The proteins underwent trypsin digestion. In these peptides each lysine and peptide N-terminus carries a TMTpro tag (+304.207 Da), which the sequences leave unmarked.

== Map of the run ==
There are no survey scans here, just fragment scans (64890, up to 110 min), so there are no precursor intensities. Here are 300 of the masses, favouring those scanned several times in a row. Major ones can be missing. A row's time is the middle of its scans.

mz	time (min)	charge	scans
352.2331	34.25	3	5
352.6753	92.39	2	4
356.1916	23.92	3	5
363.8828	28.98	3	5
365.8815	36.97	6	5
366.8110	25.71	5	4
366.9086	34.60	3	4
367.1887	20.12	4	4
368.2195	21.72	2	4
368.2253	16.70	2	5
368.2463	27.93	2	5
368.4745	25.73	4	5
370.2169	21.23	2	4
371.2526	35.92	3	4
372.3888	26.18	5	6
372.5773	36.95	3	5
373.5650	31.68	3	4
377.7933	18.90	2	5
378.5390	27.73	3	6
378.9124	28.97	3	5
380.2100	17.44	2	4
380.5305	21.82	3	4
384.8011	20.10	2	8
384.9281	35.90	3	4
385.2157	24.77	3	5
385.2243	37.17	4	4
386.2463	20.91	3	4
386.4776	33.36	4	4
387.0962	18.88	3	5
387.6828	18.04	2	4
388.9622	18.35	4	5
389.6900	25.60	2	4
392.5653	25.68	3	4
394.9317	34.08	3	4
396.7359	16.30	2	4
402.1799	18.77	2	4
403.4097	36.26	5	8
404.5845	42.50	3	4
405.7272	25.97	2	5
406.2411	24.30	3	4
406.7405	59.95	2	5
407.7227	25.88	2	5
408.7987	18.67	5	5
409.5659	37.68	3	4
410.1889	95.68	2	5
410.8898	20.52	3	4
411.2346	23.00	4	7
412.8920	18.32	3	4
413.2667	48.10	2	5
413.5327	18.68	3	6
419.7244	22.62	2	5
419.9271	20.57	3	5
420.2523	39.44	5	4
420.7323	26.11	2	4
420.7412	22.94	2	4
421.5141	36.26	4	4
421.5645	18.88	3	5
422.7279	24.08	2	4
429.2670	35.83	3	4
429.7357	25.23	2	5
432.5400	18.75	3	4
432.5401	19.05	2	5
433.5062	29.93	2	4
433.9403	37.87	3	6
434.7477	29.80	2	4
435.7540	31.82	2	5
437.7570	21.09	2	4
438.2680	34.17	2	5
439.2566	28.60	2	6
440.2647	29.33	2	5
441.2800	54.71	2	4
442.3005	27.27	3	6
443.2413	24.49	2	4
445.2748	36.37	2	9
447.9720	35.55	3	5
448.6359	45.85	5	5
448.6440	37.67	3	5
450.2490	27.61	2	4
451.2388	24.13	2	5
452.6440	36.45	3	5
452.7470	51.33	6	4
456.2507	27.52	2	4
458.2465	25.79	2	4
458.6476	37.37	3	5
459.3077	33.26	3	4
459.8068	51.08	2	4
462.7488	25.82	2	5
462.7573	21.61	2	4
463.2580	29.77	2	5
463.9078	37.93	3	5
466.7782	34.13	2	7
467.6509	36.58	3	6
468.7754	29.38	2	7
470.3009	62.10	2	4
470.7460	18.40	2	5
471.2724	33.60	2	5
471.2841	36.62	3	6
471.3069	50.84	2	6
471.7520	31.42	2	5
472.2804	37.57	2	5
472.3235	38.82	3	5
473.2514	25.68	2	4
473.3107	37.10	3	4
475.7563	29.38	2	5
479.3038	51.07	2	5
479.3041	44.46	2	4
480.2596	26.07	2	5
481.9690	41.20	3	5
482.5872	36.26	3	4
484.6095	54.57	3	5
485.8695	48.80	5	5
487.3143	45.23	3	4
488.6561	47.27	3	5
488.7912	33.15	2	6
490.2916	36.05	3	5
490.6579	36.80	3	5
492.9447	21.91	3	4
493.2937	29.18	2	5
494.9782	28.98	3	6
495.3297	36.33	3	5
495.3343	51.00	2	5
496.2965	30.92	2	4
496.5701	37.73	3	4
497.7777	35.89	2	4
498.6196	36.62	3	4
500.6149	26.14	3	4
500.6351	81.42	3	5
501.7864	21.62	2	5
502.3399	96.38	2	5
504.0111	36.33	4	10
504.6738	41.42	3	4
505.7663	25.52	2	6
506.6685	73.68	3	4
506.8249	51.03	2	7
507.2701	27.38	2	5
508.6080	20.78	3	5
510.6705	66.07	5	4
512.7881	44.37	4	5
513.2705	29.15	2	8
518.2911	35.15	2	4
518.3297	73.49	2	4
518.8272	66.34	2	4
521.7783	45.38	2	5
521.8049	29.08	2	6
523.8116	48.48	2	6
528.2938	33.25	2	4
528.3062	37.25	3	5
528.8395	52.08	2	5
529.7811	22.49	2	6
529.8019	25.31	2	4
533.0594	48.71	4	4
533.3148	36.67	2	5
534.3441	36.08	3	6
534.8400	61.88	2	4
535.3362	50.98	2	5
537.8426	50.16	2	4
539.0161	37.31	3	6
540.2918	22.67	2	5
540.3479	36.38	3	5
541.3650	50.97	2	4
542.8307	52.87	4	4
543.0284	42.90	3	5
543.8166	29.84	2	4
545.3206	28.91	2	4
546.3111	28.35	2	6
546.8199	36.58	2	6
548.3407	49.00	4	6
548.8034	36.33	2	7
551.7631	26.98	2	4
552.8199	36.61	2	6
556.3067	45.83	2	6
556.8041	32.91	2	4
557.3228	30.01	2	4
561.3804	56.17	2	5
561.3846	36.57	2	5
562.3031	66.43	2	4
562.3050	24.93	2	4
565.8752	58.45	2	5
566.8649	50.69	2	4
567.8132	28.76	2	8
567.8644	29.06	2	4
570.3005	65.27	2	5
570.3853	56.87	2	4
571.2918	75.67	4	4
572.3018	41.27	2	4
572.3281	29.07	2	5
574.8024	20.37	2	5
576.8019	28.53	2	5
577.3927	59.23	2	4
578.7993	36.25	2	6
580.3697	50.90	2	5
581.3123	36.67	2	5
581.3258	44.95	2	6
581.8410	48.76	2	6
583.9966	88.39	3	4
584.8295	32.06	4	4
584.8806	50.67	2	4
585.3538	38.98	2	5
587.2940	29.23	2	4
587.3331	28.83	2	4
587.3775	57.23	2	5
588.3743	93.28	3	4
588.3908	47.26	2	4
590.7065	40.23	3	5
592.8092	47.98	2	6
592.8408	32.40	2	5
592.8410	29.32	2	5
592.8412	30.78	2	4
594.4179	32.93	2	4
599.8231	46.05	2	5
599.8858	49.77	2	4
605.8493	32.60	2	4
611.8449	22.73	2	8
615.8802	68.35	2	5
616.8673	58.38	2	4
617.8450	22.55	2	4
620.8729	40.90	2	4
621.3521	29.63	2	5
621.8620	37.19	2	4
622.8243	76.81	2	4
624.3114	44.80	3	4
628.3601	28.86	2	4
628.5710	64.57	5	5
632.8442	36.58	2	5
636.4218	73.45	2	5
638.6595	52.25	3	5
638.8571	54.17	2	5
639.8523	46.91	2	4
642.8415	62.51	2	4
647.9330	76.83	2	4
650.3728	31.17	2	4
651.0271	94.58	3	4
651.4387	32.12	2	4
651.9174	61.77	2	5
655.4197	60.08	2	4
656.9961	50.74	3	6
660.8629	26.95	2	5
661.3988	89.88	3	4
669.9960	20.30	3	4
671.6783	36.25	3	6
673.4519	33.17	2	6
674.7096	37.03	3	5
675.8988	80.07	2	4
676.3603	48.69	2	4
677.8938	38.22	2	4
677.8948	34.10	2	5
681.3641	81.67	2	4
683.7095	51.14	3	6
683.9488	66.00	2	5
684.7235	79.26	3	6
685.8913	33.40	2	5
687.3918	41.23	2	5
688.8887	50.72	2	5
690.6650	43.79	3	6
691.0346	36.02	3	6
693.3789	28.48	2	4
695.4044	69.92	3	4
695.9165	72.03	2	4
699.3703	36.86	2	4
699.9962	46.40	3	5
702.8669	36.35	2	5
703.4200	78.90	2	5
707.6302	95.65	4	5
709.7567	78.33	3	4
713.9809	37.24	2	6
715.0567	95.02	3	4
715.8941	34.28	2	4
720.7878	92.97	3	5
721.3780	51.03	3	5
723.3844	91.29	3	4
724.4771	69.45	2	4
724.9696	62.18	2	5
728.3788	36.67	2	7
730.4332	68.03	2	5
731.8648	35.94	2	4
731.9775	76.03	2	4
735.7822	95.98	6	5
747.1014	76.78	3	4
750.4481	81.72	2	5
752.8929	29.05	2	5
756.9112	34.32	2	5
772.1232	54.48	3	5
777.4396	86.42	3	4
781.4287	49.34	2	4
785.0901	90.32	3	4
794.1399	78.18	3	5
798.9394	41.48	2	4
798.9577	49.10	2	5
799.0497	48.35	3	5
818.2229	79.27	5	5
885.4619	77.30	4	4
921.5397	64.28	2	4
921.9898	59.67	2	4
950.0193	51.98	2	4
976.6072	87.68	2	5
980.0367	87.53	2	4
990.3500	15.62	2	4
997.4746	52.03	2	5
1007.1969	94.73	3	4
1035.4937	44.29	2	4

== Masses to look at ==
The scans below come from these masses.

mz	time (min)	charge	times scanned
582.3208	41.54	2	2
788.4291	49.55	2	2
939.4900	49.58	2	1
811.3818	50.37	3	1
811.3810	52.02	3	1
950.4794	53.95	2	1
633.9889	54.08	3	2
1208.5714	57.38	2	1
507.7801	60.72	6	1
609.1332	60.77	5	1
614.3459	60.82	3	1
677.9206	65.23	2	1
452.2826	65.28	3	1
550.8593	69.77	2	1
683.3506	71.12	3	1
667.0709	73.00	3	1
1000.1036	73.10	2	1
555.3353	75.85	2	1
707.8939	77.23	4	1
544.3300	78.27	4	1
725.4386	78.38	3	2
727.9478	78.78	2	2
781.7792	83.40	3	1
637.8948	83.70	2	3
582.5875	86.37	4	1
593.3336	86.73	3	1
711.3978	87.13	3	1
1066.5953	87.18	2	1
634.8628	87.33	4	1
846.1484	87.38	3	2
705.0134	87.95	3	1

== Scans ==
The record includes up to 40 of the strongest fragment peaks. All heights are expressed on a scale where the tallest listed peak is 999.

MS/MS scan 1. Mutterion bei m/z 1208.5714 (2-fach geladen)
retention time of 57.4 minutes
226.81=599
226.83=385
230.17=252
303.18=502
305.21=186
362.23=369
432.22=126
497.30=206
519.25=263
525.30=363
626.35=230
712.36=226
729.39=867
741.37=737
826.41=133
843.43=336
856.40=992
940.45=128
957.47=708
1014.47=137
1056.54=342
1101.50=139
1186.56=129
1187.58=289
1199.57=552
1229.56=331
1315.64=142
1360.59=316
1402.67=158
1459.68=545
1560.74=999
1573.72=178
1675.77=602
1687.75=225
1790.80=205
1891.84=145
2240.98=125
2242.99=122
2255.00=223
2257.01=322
Fragment matches: y2 = 303.18; tag ion = 305.21; b1 = 362.23; y3 = 432.22; a2 = 497.30; y4 = 519.25; b2 = 525.30; b3 = 626.35; y6-NH3 = 712.36; y6 = 729.39; b4 = 741.37; y7-NH3 = 826.41; y7 = 843.43; b5 = 856.40; y8-NH3 = 940.45; y8 = 957.47; b7 = 1014.47; y9 = 1056.54; b8 = 1101.50; y10 = 1187.58; parent-H2O++ = 1199.57; b9 = 1229.56; y11 = 1315.64; b10 = 1360.59; y12 = 1402.67; y14 = 1560.74; b12 = 1573.72; y15 = 1675.77; b13 = 1687.75; y16 = 1790.80; y17 = 1891.84
Assignment: GYTDDTGSQMVNNPLSEQR (near certain)

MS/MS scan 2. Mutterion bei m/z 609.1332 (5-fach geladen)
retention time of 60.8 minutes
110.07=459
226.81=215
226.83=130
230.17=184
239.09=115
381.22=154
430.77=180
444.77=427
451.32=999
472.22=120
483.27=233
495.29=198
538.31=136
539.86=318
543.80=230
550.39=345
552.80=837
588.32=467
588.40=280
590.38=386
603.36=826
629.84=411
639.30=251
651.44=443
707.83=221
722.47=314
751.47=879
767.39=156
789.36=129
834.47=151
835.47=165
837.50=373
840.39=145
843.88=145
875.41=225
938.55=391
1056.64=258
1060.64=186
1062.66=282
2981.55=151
Fragment matches: Imm-H = 110.07; y12+++ = 472.22; y5 = 483.27; b4++ = 539.86; b5++ = 590.38; y11++ = 639.30; y12++ = 707.83; y13++ = 789.36; y15++ = 875.41; b11-H2O++ = 938.55
Assignment: KILDTLATYHEQHRDEPGPGR (very likely)
Apparently also in the isolation window: LLGYHTDATVK, charge 3, m/z 609.36; its peaks: y1 = 451.32; y2 = 550.39; b3 = 588.40; y3 = 651.44; y4 = 722.47; b4 = 751.47; y5 = 837.50

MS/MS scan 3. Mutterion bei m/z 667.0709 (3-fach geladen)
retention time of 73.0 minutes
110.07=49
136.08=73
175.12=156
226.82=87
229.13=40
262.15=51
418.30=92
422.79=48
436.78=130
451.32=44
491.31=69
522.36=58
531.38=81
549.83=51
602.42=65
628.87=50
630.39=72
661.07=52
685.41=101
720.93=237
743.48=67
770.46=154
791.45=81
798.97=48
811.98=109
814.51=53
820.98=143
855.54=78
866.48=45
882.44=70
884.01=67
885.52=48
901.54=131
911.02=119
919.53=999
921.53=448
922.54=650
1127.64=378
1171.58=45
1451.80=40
Fragment matches: y1 = 175.12; y2-NH3 = 229.13; b1 = 418.30; b5++ = 436.78; b2 = 531.38; b7++ = 549.83; b3 = 602.42; b9++ = 628.87; y6 = 630.39; parent-H2O+++ = 661.07; b10++ = 685.41; b11++ = 720.93; y7 = 743.48; b12++ = 770.46; y15++ = 791.45; b13-H2O++ = 811.98; y8 = 814.51; b13++ = 820.98; b5-NH3 = 855.54; y9 = 901.54; y11 = 1127.64; y14-NH3 = 1451.80
Assignment: LLANRPESALAVTLAR (near certain)

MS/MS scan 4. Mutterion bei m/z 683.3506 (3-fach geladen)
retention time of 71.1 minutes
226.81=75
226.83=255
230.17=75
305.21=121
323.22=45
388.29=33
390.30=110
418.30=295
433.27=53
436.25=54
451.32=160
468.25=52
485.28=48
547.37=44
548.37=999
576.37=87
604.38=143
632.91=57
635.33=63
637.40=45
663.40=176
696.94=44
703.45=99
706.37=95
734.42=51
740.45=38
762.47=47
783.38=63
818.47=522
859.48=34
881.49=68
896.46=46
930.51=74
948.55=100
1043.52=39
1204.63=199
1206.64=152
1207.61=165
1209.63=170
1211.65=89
Fragment matches: tag ion = 305.21; b1 = 433.27; b3 = 635.33; b4 = 706.37; y6 = 783.38; y7 = 896.46; y8 = 1043.52
Assignment: QSDALGEFIENDHLR (very likely)
Apparently also in the isolation window: MAGLGFPGGVR, charge 2, m/z 683.39; its peaks: y5 = 485.28; b5 = 734.42; y9 = 859.48; b6 = 881.49; y10 = 930.51

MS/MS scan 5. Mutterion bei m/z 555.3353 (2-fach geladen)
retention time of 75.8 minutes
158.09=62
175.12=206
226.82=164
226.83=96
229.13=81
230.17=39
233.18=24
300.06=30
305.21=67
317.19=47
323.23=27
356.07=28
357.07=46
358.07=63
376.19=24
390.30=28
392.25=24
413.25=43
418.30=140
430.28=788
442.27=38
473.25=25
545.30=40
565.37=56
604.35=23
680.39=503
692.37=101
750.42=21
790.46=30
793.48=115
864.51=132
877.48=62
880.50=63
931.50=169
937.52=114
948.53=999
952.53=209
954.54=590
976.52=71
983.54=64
Fragment matches: y1-NH3 = 158.09; y1 = 175.12; y2-NH3 = 229.13; tag ion = 305.21; y3 = 317.19; int. FDL = 376.19; a1 = 390.30; y4-NH3 = 413.25; b1 = 418.30; y4 = 430.28; y5 = 545.30; b2 = 565.37; b3 = 680.39; y6 = 692.37; b4 = 793.48; b5 = 864.51
Assignment: LFDLAAR (near certain)

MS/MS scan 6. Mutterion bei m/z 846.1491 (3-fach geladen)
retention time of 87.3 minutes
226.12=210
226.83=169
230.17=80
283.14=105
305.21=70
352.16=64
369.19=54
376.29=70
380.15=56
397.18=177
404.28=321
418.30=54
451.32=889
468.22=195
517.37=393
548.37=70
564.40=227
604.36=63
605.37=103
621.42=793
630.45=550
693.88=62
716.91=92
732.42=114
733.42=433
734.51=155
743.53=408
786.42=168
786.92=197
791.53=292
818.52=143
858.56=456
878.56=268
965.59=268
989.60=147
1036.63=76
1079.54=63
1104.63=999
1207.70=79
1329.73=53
Fragment matches: int. PQ = 226.12; int. PQG = 283.14; tag ion = 305.21; a1 = 376.29; int. PQGN = 397.18; b1 = 404.28; y1 = 451.32; int. PQGNA = 468.22; b2 = 517.37; y2 = 564.40; y3 = 621.42; b3 = 630.45; y12++ = 716.91; y4 = 734.51; b4 = 743.53; y5 = 791.53; b5 = 858.56; y6 = 878.56; y7 = 965.59; b6 = 989.60; y8 = 1036.63; b7 = 1104.63; y10 = 1207.70; b9 = 1329.73
Assignment: VLLIDMDPQGNASSGLGIK (near certain)

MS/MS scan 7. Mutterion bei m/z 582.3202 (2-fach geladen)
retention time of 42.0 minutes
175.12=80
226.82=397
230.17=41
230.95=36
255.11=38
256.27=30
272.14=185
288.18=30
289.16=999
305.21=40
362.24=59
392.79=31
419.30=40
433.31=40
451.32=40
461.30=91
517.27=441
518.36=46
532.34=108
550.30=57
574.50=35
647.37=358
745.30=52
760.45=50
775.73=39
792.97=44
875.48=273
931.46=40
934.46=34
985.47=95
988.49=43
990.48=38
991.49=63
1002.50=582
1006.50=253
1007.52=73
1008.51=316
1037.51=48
Fragment matches: y1 = 175.12; y2-NH3 = 272.14; y2 = 289.16; tag ion = 305.21; b1 = 362.24; a2 = 433.31; b2 = 461.30; y4 = 517.27; b3 = 532.34; b4 = 647.37; b5 = 760.45; b6 = 875.48
Assignment: GVADLDNR (near certain)

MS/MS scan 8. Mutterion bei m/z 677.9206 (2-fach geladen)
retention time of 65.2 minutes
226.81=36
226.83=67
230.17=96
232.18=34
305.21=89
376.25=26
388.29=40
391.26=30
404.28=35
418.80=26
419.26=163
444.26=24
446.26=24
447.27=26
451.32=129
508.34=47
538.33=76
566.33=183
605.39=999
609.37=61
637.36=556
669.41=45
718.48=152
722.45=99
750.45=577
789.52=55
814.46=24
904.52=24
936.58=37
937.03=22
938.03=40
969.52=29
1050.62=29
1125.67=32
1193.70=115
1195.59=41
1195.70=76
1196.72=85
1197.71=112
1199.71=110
Fragment matches: tag ion = 305.21; a1 = 391.26; b1 = 419.26; y1 = 451.32; y2 = 508.34; a2 = 538.33; b2 = 566.33; y3 = 605.39; a3 = 609.37; b3 = 637.36; parent-NH3++ = 669.41; y4 = 718.48; a4 = 722.45; b4 = 750.45; y5 = 789.52; b6 = 904.52; y6 = 936.58
Assignment: NFALPGK (near certain)

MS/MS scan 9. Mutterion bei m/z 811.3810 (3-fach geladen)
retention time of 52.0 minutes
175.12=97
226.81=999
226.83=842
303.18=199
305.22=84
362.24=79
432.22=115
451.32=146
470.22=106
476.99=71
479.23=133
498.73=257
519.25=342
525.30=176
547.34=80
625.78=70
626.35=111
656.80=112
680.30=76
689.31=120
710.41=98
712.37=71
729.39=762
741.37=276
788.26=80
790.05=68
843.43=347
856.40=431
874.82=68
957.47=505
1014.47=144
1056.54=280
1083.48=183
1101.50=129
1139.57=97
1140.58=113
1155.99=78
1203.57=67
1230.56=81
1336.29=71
Against scan 1, the neutral mass is about 15.99 Da heavier. The peaks in common include that scan's b8, y2, y3, y4, y6, y7, y8 and y9. Moved by the same mass: scan 1's y10 to 1203.57.
Fragment matches: y1 = 175.12; y2 = 303.18; tag ion = 305.22; b1 = 362.24; y3 = 432.22; y4 = 519.25; b2 = 525.30; b3 = 626.35; y6-NH3 = 712.37; y6 = 729.39; b4 = 741.37; parent-CH4SO+++ = 790.05; y7 = 843.43; b5 = 856.40; y8 = 957.47; b7 = 1014.47; y9 = 1056.54; b8-H2O = 1083.48; b8 = 1101.50; y10-CH4SO = 1139.57; y10-CH4SO 13C = 1140.58; y10 = 1203.57
Assignment: GYTDDTGSQM[+15.9949]VNNPLSEQR (near certain)

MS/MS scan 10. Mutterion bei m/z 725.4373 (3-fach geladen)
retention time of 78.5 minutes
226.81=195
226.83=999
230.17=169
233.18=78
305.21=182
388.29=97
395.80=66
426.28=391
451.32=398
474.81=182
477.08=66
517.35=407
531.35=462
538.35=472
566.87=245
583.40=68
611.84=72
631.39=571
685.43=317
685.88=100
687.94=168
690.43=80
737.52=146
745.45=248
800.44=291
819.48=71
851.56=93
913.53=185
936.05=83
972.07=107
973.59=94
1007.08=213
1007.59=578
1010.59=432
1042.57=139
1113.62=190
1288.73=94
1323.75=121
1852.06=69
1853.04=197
Fragment matches: tag ion = 305.21; b2++ = 426.28; y1 = 451.32; b3++ = 474.81; b4++ = 531.35; y2 = 538.35; b5++ = 566.87; b6++ = 631.39; y3 = 685.43; b7++ = 687.94; b1 = 737.52; b8++ = 745.45; y4 = 800.44; b2 = 851.56; y5 = 913.53; y6 = 1042.57; y7 = 1113.62; y9 = 1323.75
Assignment: KNPLAELDFSK (near certain)

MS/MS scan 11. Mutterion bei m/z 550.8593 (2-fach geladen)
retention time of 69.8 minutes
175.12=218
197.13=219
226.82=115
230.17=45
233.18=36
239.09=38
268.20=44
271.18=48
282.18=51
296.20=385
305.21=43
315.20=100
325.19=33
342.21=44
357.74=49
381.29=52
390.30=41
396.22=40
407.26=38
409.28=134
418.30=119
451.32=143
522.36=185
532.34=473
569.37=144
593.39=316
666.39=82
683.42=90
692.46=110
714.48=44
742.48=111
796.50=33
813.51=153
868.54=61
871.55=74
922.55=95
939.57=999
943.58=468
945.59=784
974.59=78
Fragment matches: y1 = 175.12; y2-NH3 = 271.18; int. PLA = 282.18; tag ion = 305.21; int. NPL = 325.19; y6++ = 342.21; a1 = 390.30; int. NPLA = 396.22; b1 = 418.30; b2 = 532.34; y5 = 569.37; y6-NH3 = 666.39; y6 = 683.42; a4 = 714.48; b4 = 742.48; b5 = 813.51
Assignment: LNPLALR (near certain)

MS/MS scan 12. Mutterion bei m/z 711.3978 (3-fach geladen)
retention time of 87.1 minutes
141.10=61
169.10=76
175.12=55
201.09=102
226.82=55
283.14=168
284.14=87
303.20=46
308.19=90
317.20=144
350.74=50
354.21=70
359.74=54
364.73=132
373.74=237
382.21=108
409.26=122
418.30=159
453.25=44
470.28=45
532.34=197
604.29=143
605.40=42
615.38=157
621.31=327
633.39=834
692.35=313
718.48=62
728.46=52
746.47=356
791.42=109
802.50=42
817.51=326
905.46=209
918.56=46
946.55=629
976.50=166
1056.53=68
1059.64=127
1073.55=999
Fragment matches: int. PA-CO = 141.10; int. PA = 169.10; y1 = 175.12; int. AE = 201.09; int. PAN = 283.14; int. PW = 284.14; int. PANV = 382.21; b1 = 418.30; int. PANVA = 453.25; b2 = 532.34; y4-NH3 = 604.29; a3 = 605.40; b3-H2O = 615.38; y4 = 621.31; b3 = 633.39; y5 = 692.35; a4 = 718.48; b4-H2O = 728.46; b4 = 746.47; y6 = 791.42; b5 = 817.51; y7 = 905.46; a6 = 918.56; b6 = 946.55; y8 = 976.50; y9-NH3 = 1056.53; b7 = 1059.64; y9 = 1073.55
Assignment: INTLAELPANVAPWYR (near certain)

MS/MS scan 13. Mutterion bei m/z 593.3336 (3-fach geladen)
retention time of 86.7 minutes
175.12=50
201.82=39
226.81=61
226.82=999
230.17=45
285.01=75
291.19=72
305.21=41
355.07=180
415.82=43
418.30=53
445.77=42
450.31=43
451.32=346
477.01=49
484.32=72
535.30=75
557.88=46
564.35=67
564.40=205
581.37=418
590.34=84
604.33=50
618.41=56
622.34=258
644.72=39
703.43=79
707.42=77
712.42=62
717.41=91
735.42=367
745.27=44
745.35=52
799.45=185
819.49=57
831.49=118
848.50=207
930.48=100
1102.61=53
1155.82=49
Fragment matches: y1 = 175.12; y5++ = 291.19; tag ion = 305.21; y4 = 484.32; b2 = 535.30; y5-NH3 = 564.35; y5 = 581.37; b3-H2O = 604.33; b3 = 622.34; a4 = 707.42; y6 = 712.42; b4-H2O = 717.41; b4 = 735.42; y7 = 799.45; b5 = 848.50; y8 = 930.48
Assignment: TESILMSMPPLVR (near certain)

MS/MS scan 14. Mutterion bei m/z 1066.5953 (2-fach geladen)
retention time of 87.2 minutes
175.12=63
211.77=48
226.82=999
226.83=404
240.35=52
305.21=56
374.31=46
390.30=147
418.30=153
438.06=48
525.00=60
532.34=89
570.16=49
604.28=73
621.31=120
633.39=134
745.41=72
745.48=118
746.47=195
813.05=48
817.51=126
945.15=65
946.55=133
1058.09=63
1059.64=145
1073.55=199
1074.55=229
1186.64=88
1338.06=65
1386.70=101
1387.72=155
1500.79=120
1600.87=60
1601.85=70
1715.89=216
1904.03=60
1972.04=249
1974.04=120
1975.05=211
Same neutral mass as scan 12, in a different charge state and at about the same time. Recurring here: that scan's b3, b4, b5, b6, b7, y1, y4 and y9.
Fragment matches: y1 = 175.12; tag ion = 305.21; a1 = 390.30; b1 = 418.30; b2 = 532.34; y4-NH3 = 604.28; y4 = 621.31; b3 = 633.39; b4 = 746.47; b5 = 817.51; b6 = 946.55; parent-NH3++ = 1058.09; b7 = 1059.64; y9 = 1073.55; y9 13C = 1074.55; y10 = 1186.64; y12 = 1386.70; y14 = 1600.87
Assignment: INTLAELPANVAPWYR (near certain)

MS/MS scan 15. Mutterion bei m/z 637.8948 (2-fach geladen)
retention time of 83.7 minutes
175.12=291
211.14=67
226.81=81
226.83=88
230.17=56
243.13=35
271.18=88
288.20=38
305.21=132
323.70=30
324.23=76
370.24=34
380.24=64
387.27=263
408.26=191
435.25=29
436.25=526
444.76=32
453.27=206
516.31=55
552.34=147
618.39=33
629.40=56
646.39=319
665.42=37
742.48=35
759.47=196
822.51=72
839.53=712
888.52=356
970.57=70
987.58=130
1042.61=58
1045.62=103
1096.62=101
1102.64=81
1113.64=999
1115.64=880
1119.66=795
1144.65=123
Fragment matches: y1 = 175.12; int. PL = 211.14; int. IE = 243.13; y2-NH3 = 271.18; y2 = 288.20; tag ion = 305.21; int. PLI = 324.23; y3-NH3 = 370.24; y3 = 387.27; a1 = 408.26; b1 = 436.25; int. PLIE = 453.27; y4 = 516.31; int. PLIEV = 552.34; a3 = 618.39; y5 = 629.40; b3 = 646.39; int. PLIEVI = 665.42; y6 = 742.48; b4 = 759.47; y7-NH3 = 822.51; y7 = 839.53; b5 = 888.52; b6 = 987.58
Assignment: MPLIEVIR (near certain)

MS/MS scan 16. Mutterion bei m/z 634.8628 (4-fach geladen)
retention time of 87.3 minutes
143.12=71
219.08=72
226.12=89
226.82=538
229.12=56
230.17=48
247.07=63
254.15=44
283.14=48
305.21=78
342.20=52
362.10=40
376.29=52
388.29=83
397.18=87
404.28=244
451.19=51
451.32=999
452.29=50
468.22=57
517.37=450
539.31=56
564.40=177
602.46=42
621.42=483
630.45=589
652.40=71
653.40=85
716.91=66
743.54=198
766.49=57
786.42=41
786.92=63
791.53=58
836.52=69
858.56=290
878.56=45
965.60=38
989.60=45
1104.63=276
The same neutral mass as scan 6, at another charge and at about the same time. Shared peaks include that scan's b7, y1, y2, y3, y5, y6, y7 and y12++.
Fragment matches: int. DM-CO = 219.08; int. PQ = 226.12; int. ID = 229.12; int. DM = 247.07; int. PQG = 283.14; tag ion = 305.21; int. LID = 342.20; int. DMD = 362.10; a1 = 376.29; int. PQGN = 397.18; b1 = 404.28; y1 = 451.32; int. PQGNA = 468.22; b2 = 517.37; y2 = 564.40; a3 = 602.46; y3 = 621.42; b3 = 630.45; y12++ = 716.91; b4 = 743.54; y5 = 791.53; b5 = 858.56; y6 = 878.56; y7 = 965.60; b6 = 989.60; b7 = 1104.63
Assignment: VLLIDMDPQGNASSGLGIK (near certain)

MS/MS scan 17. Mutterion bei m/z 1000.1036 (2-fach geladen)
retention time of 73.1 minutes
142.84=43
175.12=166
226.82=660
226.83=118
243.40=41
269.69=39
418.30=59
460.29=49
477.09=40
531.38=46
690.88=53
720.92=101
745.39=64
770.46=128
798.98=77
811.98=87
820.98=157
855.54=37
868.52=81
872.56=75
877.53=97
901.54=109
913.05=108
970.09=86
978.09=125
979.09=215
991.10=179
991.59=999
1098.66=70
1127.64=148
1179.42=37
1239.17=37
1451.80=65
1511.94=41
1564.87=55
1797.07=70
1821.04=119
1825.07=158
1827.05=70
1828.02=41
Same neutral mass as scan 3, at another charge and at about the same time. Recurring here: scan 3's b1, b2, b11++, b12++, b13++, y1, y9 and y11.
Fragment matches: y1 = 175.12; b1 = 418.30; y4 = 460.29; b2 = 531.38; y13-NH3++ = 690.88; b11++ = 720.92; b12++ = 770.46; b13-H2O++ = 811.98; b13++ = 820.98; b5-NH3 = 855.54; b14-H2O++ = 868.52; b5 = 872.56; b14++ = 877.53; y9 = 901.54; b15++ = 913.05; parent-H2O++ = 991.10; parent-NH3++ = 991.59; b7 = 1098.66; y11 = 1127.64; y14-NH3 = 1451.80; y15-NH3 = 1564.87; b15 = 1825.07
Assignment: LLANRPESALAVTLAR (near certain)

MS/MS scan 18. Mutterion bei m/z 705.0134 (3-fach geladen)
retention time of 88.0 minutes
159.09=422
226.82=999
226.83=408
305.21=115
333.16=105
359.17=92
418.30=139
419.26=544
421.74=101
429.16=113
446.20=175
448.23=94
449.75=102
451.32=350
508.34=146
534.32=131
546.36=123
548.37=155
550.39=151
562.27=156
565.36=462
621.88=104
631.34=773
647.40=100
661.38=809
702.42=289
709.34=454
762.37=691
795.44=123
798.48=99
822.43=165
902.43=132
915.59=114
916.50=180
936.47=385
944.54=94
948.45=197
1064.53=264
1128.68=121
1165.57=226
Fragment matches: Imm-W = 159.09; tag ion = 305.21; int. FNA = 333.16; b1 = 419.26; y4 = 448.23; y5 = 562.27; b3 = 631.34; y6 = 709.34; b4 = 762.37; y7 = 822.43; y8 = 936.47; b5 = 948.45; y9 = 1064.53; y10 = 1165.57
Assignment: NPDMWTQNLFNAMAR (near certain)

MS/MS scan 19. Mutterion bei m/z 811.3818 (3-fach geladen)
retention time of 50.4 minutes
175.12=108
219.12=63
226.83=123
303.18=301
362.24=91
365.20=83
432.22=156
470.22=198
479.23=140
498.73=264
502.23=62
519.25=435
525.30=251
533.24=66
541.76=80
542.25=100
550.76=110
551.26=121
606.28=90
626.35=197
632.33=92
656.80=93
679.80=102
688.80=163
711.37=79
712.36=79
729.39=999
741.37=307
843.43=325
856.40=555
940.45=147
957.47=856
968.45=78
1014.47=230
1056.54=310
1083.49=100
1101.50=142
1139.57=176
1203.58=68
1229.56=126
The same precursor as scan 9, but 2 min earlier. Recurring here: scan 9's y2, y3, y4, y6, y7, y8, y9 and y10.
Fragment matches: y1 = 175.12; y2 = 303.18; b1 = 362.24; y6++ = 365.20; y3 = 432.22; y4-NH3 = 502.23; y4 = 519.25; b2 = 525.30; b3 = 626.35; y5 = 632.33; y6-H2O = 711.37; y6-NH3 = 712.36; y6 = 729.39; b4 = 741.37; y7 = 843.43; b5 = 856.40; y8-NH3 = 940.45; y8 = 957.47; b7 = 1014.47; y9 = 1056.54; b8-H2O = 1083.49; b8 = 1101.50; y10-CH4SO = 1139.57; y10 = 1203.58; b9 = 1229.56
Assignment: GYTDDTGSQM[+15.9949]VNNPLSEQR (near certain)

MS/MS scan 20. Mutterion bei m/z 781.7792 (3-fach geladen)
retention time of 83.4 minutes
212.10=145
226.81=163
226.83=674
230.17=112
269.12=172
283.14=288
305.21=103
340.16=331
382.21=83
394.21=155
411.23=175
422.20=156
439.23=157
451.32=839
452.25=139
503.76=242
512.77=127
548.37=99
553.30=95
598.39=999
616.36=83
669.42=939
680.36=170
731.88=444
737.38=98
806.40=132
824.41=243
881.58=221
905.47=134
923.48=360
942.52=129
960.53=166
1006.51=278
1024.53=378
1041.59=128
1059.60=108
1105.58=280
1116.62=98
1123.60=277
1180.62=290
Fragment matches: int. PN = 212.10; int. GPN = 269.12; int. PNA = 283.14; tag ion = 305.21; int. GPNA = 340.16; int. PNAV = 382.21; y1 = 451.32; b1 = 452.25; y2 = 598.39; b3-CH4SO = 616.36; y3 = 669.42; b3 = 680.36; b4 = 737.38; b5-H2O = 806.40; b5 = 824.41; y5 = 881.58; b6-H2O = 905.47; b6 = 923.48; b7-CH4SO = 960.53; b7-H2O = 1006.51; b7 = 1024.53; b8-CH4SO = 1059.60; b8-H2O = 1105.58; b9-CH4SO = 1116.62; b8 = 1123.60; b9 = 1180.62
Assignment: M[+15.9949]IDGSVTVGPNAVLAFK (near certain)

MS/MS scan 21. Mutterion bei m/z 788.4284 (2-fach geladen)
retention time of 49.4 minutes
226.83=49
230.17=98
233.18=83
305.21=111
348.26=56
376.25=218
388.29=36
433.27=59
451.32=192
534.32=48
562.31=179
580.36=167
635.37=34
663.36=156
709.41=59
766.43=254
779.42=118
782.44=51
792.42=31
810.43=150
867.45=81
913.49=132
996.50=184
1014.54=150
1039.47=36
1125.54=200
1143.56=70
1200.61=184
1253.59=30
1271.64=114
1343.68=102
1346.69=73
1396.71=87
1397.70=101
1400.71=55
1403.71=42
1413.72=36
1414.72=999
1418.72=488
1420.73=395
Fragment matches: tag ion = 305.21; a1 = 348.26; b1 = 376.25; b2 = 433.27; y1 = 451.32; a3 = 534.32; b3 = 562.31; y2 = 580.36; a4 = 635.37; b4 = 663.36; y3 = 709.41; y4 = 766.43; parent-H2O++ = 779.42; a5 = 782.44; b5-H2O = 792.42; b5 = 810.43; b6 = 867.45; y5 = 913.49; b7 = 996.50; y6 = 1014.54; b8 = 1125.54; y8 = 1200.61
Assignment: AGETFGEEK (near certain)

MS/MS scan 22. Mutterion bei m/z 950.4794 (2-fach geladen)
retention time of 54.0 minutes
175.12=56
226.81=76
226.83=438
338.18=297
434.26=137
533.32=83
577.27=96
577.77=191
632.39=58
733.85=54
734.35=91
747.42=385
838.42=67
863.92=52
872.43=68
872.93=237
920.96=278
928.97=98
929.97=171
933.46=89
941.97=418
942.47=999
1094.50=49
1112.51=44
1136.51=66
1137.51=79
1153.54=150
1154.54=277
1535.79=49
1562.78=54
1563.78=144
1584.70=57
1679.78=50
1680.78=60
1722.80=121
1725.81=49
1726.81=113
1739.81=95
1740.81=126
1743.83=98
Fragment matches: y1 = 175.12; y2 = 338.18; b1 = 434.26; b2 = 533.32; y8++ = 577.27; b3 = 632.39; y11++ = 733.85; y11++ 13C = 734.35; b4 = 747.42; y6 = 838.42; parent-NH3++ = 941.97; y8-NH3 = 1136.51; y8-NH3 13C = 1137.51; y8 = 1153.54; b10 = 1562.78
Assignment: EVVDWETRNEYR (near certain)

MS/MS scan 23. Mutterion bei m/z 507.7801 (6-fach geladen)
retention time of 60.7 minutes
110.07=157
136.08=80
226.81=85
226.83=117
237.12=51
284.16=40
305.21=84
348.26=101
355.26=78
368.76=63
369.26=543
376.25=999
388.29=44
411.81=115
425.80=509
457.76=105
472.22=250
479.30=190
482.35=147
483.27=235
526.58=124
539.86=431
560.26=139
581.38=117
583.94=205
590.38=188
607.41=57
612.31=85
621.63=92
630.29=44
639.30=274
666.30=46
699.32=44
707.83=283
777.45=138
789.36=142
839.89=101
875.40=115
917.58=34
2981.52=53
Same neutral mass as scan 2, at another charge and at about the same time. Recurring here: that scan's b4++, b5++, y5, y11++, y12++, y12+++, y13++ and y15++.
Fragment matches: Imm-H = 110.07; Imm-Y = 136.08; tag ion = 305.21; b1++ = 369.26; b2++ = 425.80; y12+++ = 472.22; b3++ = 482.35; y5 = 483.27; y13+++ = 526.58; b4++ = 539.86; y14+++ = 560.26; b5-H2O++ = 581.38; y15+++ = 583.94; b5++ = 590.38; y6 = 612.31; y16+++ = 621.63; y11-H2O++ = 630.29; y11++ = 639.30; y12-NH3++ = 699.32; y12++ = 707.83; y13++ = 789.36; y14++ = 839.89; y15++ = 875.40
Assignment: KILDTLATYHEQHRDEPGPGR (near certain)

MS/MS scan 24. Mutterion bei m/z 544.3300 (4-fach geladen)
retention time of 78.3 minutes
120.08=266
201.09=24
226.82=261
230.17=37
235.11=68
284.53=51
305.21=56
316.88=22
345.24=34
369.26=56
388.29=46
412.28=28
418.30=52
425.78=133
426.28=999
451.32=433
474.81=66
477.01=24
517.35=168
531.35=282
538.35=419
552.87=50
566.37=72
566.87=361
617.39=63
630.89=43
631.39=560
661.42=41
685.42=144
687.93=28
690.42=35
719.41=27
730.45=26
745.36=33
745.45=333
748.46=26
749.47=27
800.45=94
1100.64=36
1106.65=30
Same neutral mass as scan 10, in a different charge state and at about the same time. Recurring here: scan 10's b5++, b6++, b7++, b8++, y1, y2, y3 and y4.
Fragment matches: Imm-F = 120.08; int. AE = 201.09; int. FS = 235.11; tag ion = 305.21; b1++ = 369.26; b2++ = 426.28; y1 = 451.32; b3++ = 474.81; b4++ = 531.35; y2 = 538.35; b5++ = 566.87; b6++ = 631.39; y3 = 685.42; b7++ = 687.93; b8++ = 745.45; y4 = 800.45
Assignment: KNPLAELDFSK (near certain)

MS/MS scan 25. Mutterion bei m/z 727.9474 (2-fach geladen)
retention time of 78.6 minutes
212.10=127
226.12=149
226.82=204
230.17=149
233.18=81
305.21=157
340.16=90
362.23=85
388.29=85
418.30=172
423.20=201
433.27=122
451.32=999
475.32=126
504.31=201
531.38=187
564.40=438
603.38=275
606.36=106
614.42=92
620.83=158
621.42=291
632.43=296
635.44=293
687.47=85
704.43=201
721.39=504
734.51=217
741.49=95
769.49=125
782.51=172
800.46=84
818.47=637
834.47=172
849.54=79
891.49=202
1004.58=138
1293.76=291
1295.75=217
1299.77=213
Fragment matches: tag ion = 305.21; b1 = 362.23; y1 = 451.32; b2 = 475.32; y2 = 564.40; b3 = 606.36; y3 = 621.42; b4 = 721.39; y4 = 734.51; b5 = 834.47; y5 = 849.54; b6 = 891.49; b7 = 1004.58
Assignment: GLMDIGIK (near certain)

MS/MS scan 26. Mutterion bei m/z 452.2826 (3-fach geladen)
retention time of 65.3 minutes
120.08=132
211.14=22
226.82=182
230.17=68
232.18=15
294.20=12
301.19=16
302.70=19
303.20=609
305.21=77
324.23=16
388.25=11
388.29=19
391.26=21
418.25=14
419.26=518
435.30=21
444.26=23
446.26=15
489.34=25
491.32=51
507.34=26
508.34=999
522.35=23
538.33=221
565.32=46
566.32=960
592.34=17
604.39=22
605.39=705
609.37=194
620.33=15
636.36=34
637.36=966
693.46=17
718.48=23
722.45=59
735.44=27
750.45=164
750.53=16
Same neutral mass as scan 8, at another charge and at about the same time. The peaks in common include that scan's b1, b2, b3, b4, y2, y3 and y4.
Fragment matches: Imm-F = 120.08; int. LP = 211.14; y3++ = 303.20; tag ion = 305.21; a1 = 391.26; b1 = 419.26; y2-NH3 = 491.32; y2 = 508.34; a2 = 538.33; b2 = 566.32; y3 = 605.39; a3 = 609.37; b3-NH3 = 620.33; b3 = 637.36; y4 = 718.48; a4 = 722.45; b4 = 750.45
Assignment: NFALPGK (near certain)

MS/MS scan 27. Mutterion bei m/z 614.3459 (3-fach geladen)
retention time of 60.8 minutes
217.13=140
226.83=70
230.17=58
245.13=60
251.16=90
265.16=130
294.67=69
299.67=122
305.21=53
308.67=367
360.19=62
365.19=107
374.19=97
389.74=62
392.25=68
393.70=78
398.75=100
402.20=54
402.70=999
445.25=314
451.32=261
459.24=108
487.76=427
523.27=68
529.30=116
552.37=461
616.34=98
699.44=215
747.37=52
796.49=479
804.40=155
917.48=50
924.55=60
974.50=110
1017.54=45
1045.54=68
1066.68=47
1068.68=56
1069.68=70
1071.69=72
Fragment matches: int. PF-CO = 217.13; int. PF = 245.13; b2++ = 265.16; b3-H2O++ = 299.67; tag ion = 305.21; b3++ = 308.67; b4-H2O++ = 365.19; b4++ = 374.19; y4-H2O++ = 389.74; b1 = 392.25; b5-H2O++ = 393.70; y4++ = 398.75; b5++ = 402.70; y1 = 451.32; b6++ = 459.24; b7++ = 487.76; b8++ = 523.27; b2 = 529.30; y2 = 552.37; b3 = 616.34; y3 = 699.44; b4 = 747.37; y4 = 796.49; b5 = 804.40; b6 = 917.48; y6 = 924.55; b7 = 974.50; a8 = 1017.54; b8 = 1045.54
Assignment: SHSMGIGAPFTK (near certain)

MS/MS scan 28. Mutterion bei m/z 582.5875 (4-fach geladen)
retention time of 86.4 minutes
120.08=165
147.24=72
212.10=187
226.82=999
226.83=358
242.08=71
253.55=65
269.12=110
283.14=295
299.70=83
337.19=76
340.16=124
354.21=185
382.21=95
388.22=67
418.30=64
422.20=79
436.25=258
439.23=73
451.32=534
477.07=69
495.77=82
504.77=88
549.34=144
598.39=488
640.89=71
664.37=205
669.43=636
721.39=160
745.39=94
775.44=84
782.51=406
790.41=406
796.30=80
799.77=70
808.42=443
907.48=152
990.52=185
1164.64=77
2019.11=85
Against scan 20, this peptide measures about 15.99 Da lighter. Shared peaks include that scan's y1, y2 and y3. Shifted by that mass: that scan's b1 to 436.25, b3 to 664.37, b4 to 721.39, b5 to 808.42, b6 to 907.48.
Fragment matches: Imm-F = 120.08; int. PN = 212.10; int. GPN = 269.12; int. PNA = 283.14; y2++ = 299.70; int. GPNA = 340.16; int. PNAV = 382.21; b1 = 436.25; y1 = 451.32; b2 = 549.34; y2 = 598.39; b3 = 664.37; y3 = 669.43; b4 = 721.39; y4 = 782.51; b5-H2O = 790.41; b5 = 808.42; b6 = 907.48; b7-H2O = 990.52; b9 = 1164.64
Assignment: MIDGSVTVGPNAVLAFK (near certain)

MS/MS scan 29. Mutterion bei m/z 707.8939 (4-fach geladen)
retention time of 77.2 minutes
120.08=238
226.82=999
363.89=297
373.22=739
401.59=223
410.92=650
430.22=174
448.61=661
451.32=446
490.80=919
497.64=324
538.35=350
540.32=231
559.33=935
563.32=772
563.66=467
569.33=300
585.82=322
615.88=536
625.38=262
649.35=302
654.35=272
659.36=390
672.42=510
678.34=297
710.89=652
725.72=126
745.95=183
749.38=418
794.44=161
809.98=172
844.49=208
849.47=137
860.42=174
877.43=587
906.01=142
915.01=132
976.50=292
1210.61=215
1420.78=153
Fragment matches: Imm-F = 120.08; b4+++ = 373.22; b5+++ = 410.92; y8-H2O++ = 430.22; b6+++ = 448.61; b3++ = 490.80; b7+++ = 497.64; b8+++ = 540.32; b4++ = 559.33; y5 = 563.32; b9+++ = 569.33; b5++ = 615.88; b6++ = 672.42; y6 = 678.34; b7++ = 745.95; y7 = 749.38; b8++ = 809.98; b9-H2O++ = 844.49; y8 = 877.43; y9 = 976.50; y11 = 1210.61
Assignment: DKQHLLFQSFVQADSSITR (near certain)

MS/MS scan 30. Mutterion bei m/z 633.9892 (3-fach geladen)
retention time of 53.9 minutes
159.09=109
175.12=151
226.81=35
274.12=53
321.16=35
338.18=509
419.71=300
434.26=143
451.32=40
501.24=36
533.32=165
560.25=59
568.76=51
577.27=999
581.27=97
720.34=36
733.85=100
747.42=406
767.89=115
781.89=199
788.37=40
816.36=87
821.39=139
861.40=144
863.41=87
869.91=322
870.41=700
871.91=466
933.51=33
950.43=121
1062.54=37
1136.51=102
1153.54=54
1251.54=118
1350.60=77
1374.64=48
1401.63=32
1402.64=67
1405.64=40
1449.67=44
Same neutral mass as scan 22, at another charge and at about the same time. The peaks in common include that scan's b1, b2, b4, y1, y2, y8, y8++ and y11++.
Fragment matches: Imm-W = 159.09; y1 = 175.12; y2-NH3 = 321.16; y2 = 338.18; y6++ = 419.71; b1 = 434.26; int. ETRN = 501.24; b2 = 533.32; y8-NH3++ = 568.76; y8++ = 577.27; y4 = 581.27; y5-NH3 = 720.34; y11++ = 733.85; b4 = 747.42; b10++ = 781.89; y6-NH3 = 821.39; b5 = 933.51; y7-NH3 = 950.43; b6 = 1062.54; y8-NH3 = 1136.51; y8 = 1153.54; y9-NH3 = 1251.54; y10-NH3 = 1350.60; y11-NH3 = 1449.67
Assignment: EVVDWETRNEYR (near certain)

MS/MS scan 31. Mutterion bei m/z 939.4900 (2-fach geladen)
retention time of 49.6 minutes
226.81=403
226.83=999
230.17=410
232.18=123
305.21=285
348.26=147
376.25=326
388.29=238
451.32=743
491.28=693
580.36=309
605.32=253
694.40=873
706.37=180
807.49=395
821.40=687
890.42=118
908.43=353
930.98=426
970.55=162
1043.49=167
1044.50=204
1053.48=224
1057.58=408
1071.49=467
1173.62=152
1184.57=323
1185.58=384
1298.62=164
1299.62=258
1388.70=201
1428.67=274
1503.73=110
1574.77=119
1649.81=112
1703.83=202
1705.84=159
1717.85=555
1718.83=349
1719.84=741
Fragment matches: tag ion = 305.21; a1 = 348.26; b1 = 376.25; y1 = 451.32; b2 = 491.28; y2 = 580.36; b3 = 605.32; y3 = 694.40; b4 = 706.37; y4 = 807.49; b5 = 821.40; b6-H2O = 890.42; b6 = 908.43; parent-NH3++ = 930.98; y5 = 970.55; a7 = 1043.49; a7 13C = 1044.50; b7-H2O = 1053.48; y6 = 1057.58; b7 = 1071.49; b8 = 1184.57; b8 13C = 1185.58; b9 = 1298.62; b9 13C = 1299.62
Assignment: ADNTDSYINEK (near certain)

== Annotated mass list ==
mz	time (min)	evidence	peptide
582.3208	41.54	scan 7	GVADLDNR
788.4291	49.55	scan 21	AGETFGEEK
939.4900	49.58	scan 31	ADNTDSYINEK
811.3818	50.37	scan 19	GYTDDTGSQM[+15.9949]VNNPLSEQR
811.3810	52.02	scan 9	GYTDDTGSQM[+15.9949]VNNPLSEQR
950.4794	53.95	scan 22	EVVDWETRNEYR
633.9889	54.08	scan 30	EVVDWETRNEYR
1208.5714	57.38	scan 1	GYTDDTGSQMVNNPLSEQR
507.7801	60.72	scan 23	KILDTLATYHEQHRDEPGPGR
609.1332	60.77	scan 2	KILDTLATYHEQHRDEPGPGR
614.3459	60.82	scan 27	SHSMGIGAPFTK
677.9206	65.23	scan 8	NFALPGK
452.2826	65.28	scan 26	NFALPGK
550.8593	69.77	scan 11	LNPLALR
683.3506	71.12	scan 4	QSDALGEFIENDHLR
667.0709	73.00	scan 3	LLANRPESALAVTLAR
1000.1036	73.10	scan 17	LLANRPESALAVTLAR
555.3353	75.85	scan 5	LFDLAAR
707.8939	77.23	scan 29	DKQHLLFQSFVQADSSITR
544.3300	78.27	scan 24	KNPLAELDFSK
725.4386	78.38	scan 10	KNPLAELDFSK
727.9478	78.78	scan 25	GLMDIGIK
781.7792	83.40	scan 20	M[+15.9949]IDGSVTVGPNAVLAFK
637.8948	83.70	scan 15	MPLIEVIR
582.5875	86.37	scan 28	MIDGSVTVGPNAVLAFK
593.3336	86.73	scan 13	TESILMSMPPLVR
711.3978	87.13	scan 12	INTLAELPANVAPWYR
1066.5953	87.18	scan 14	INTLAELPANVAPWYR
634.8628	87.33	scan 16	VLLIDMDPQGNASSGLGIK
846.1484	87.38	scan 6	VLLIDMDPQGNASSGLGIK
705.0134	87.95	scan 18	NPDMWTQNLFNAMAR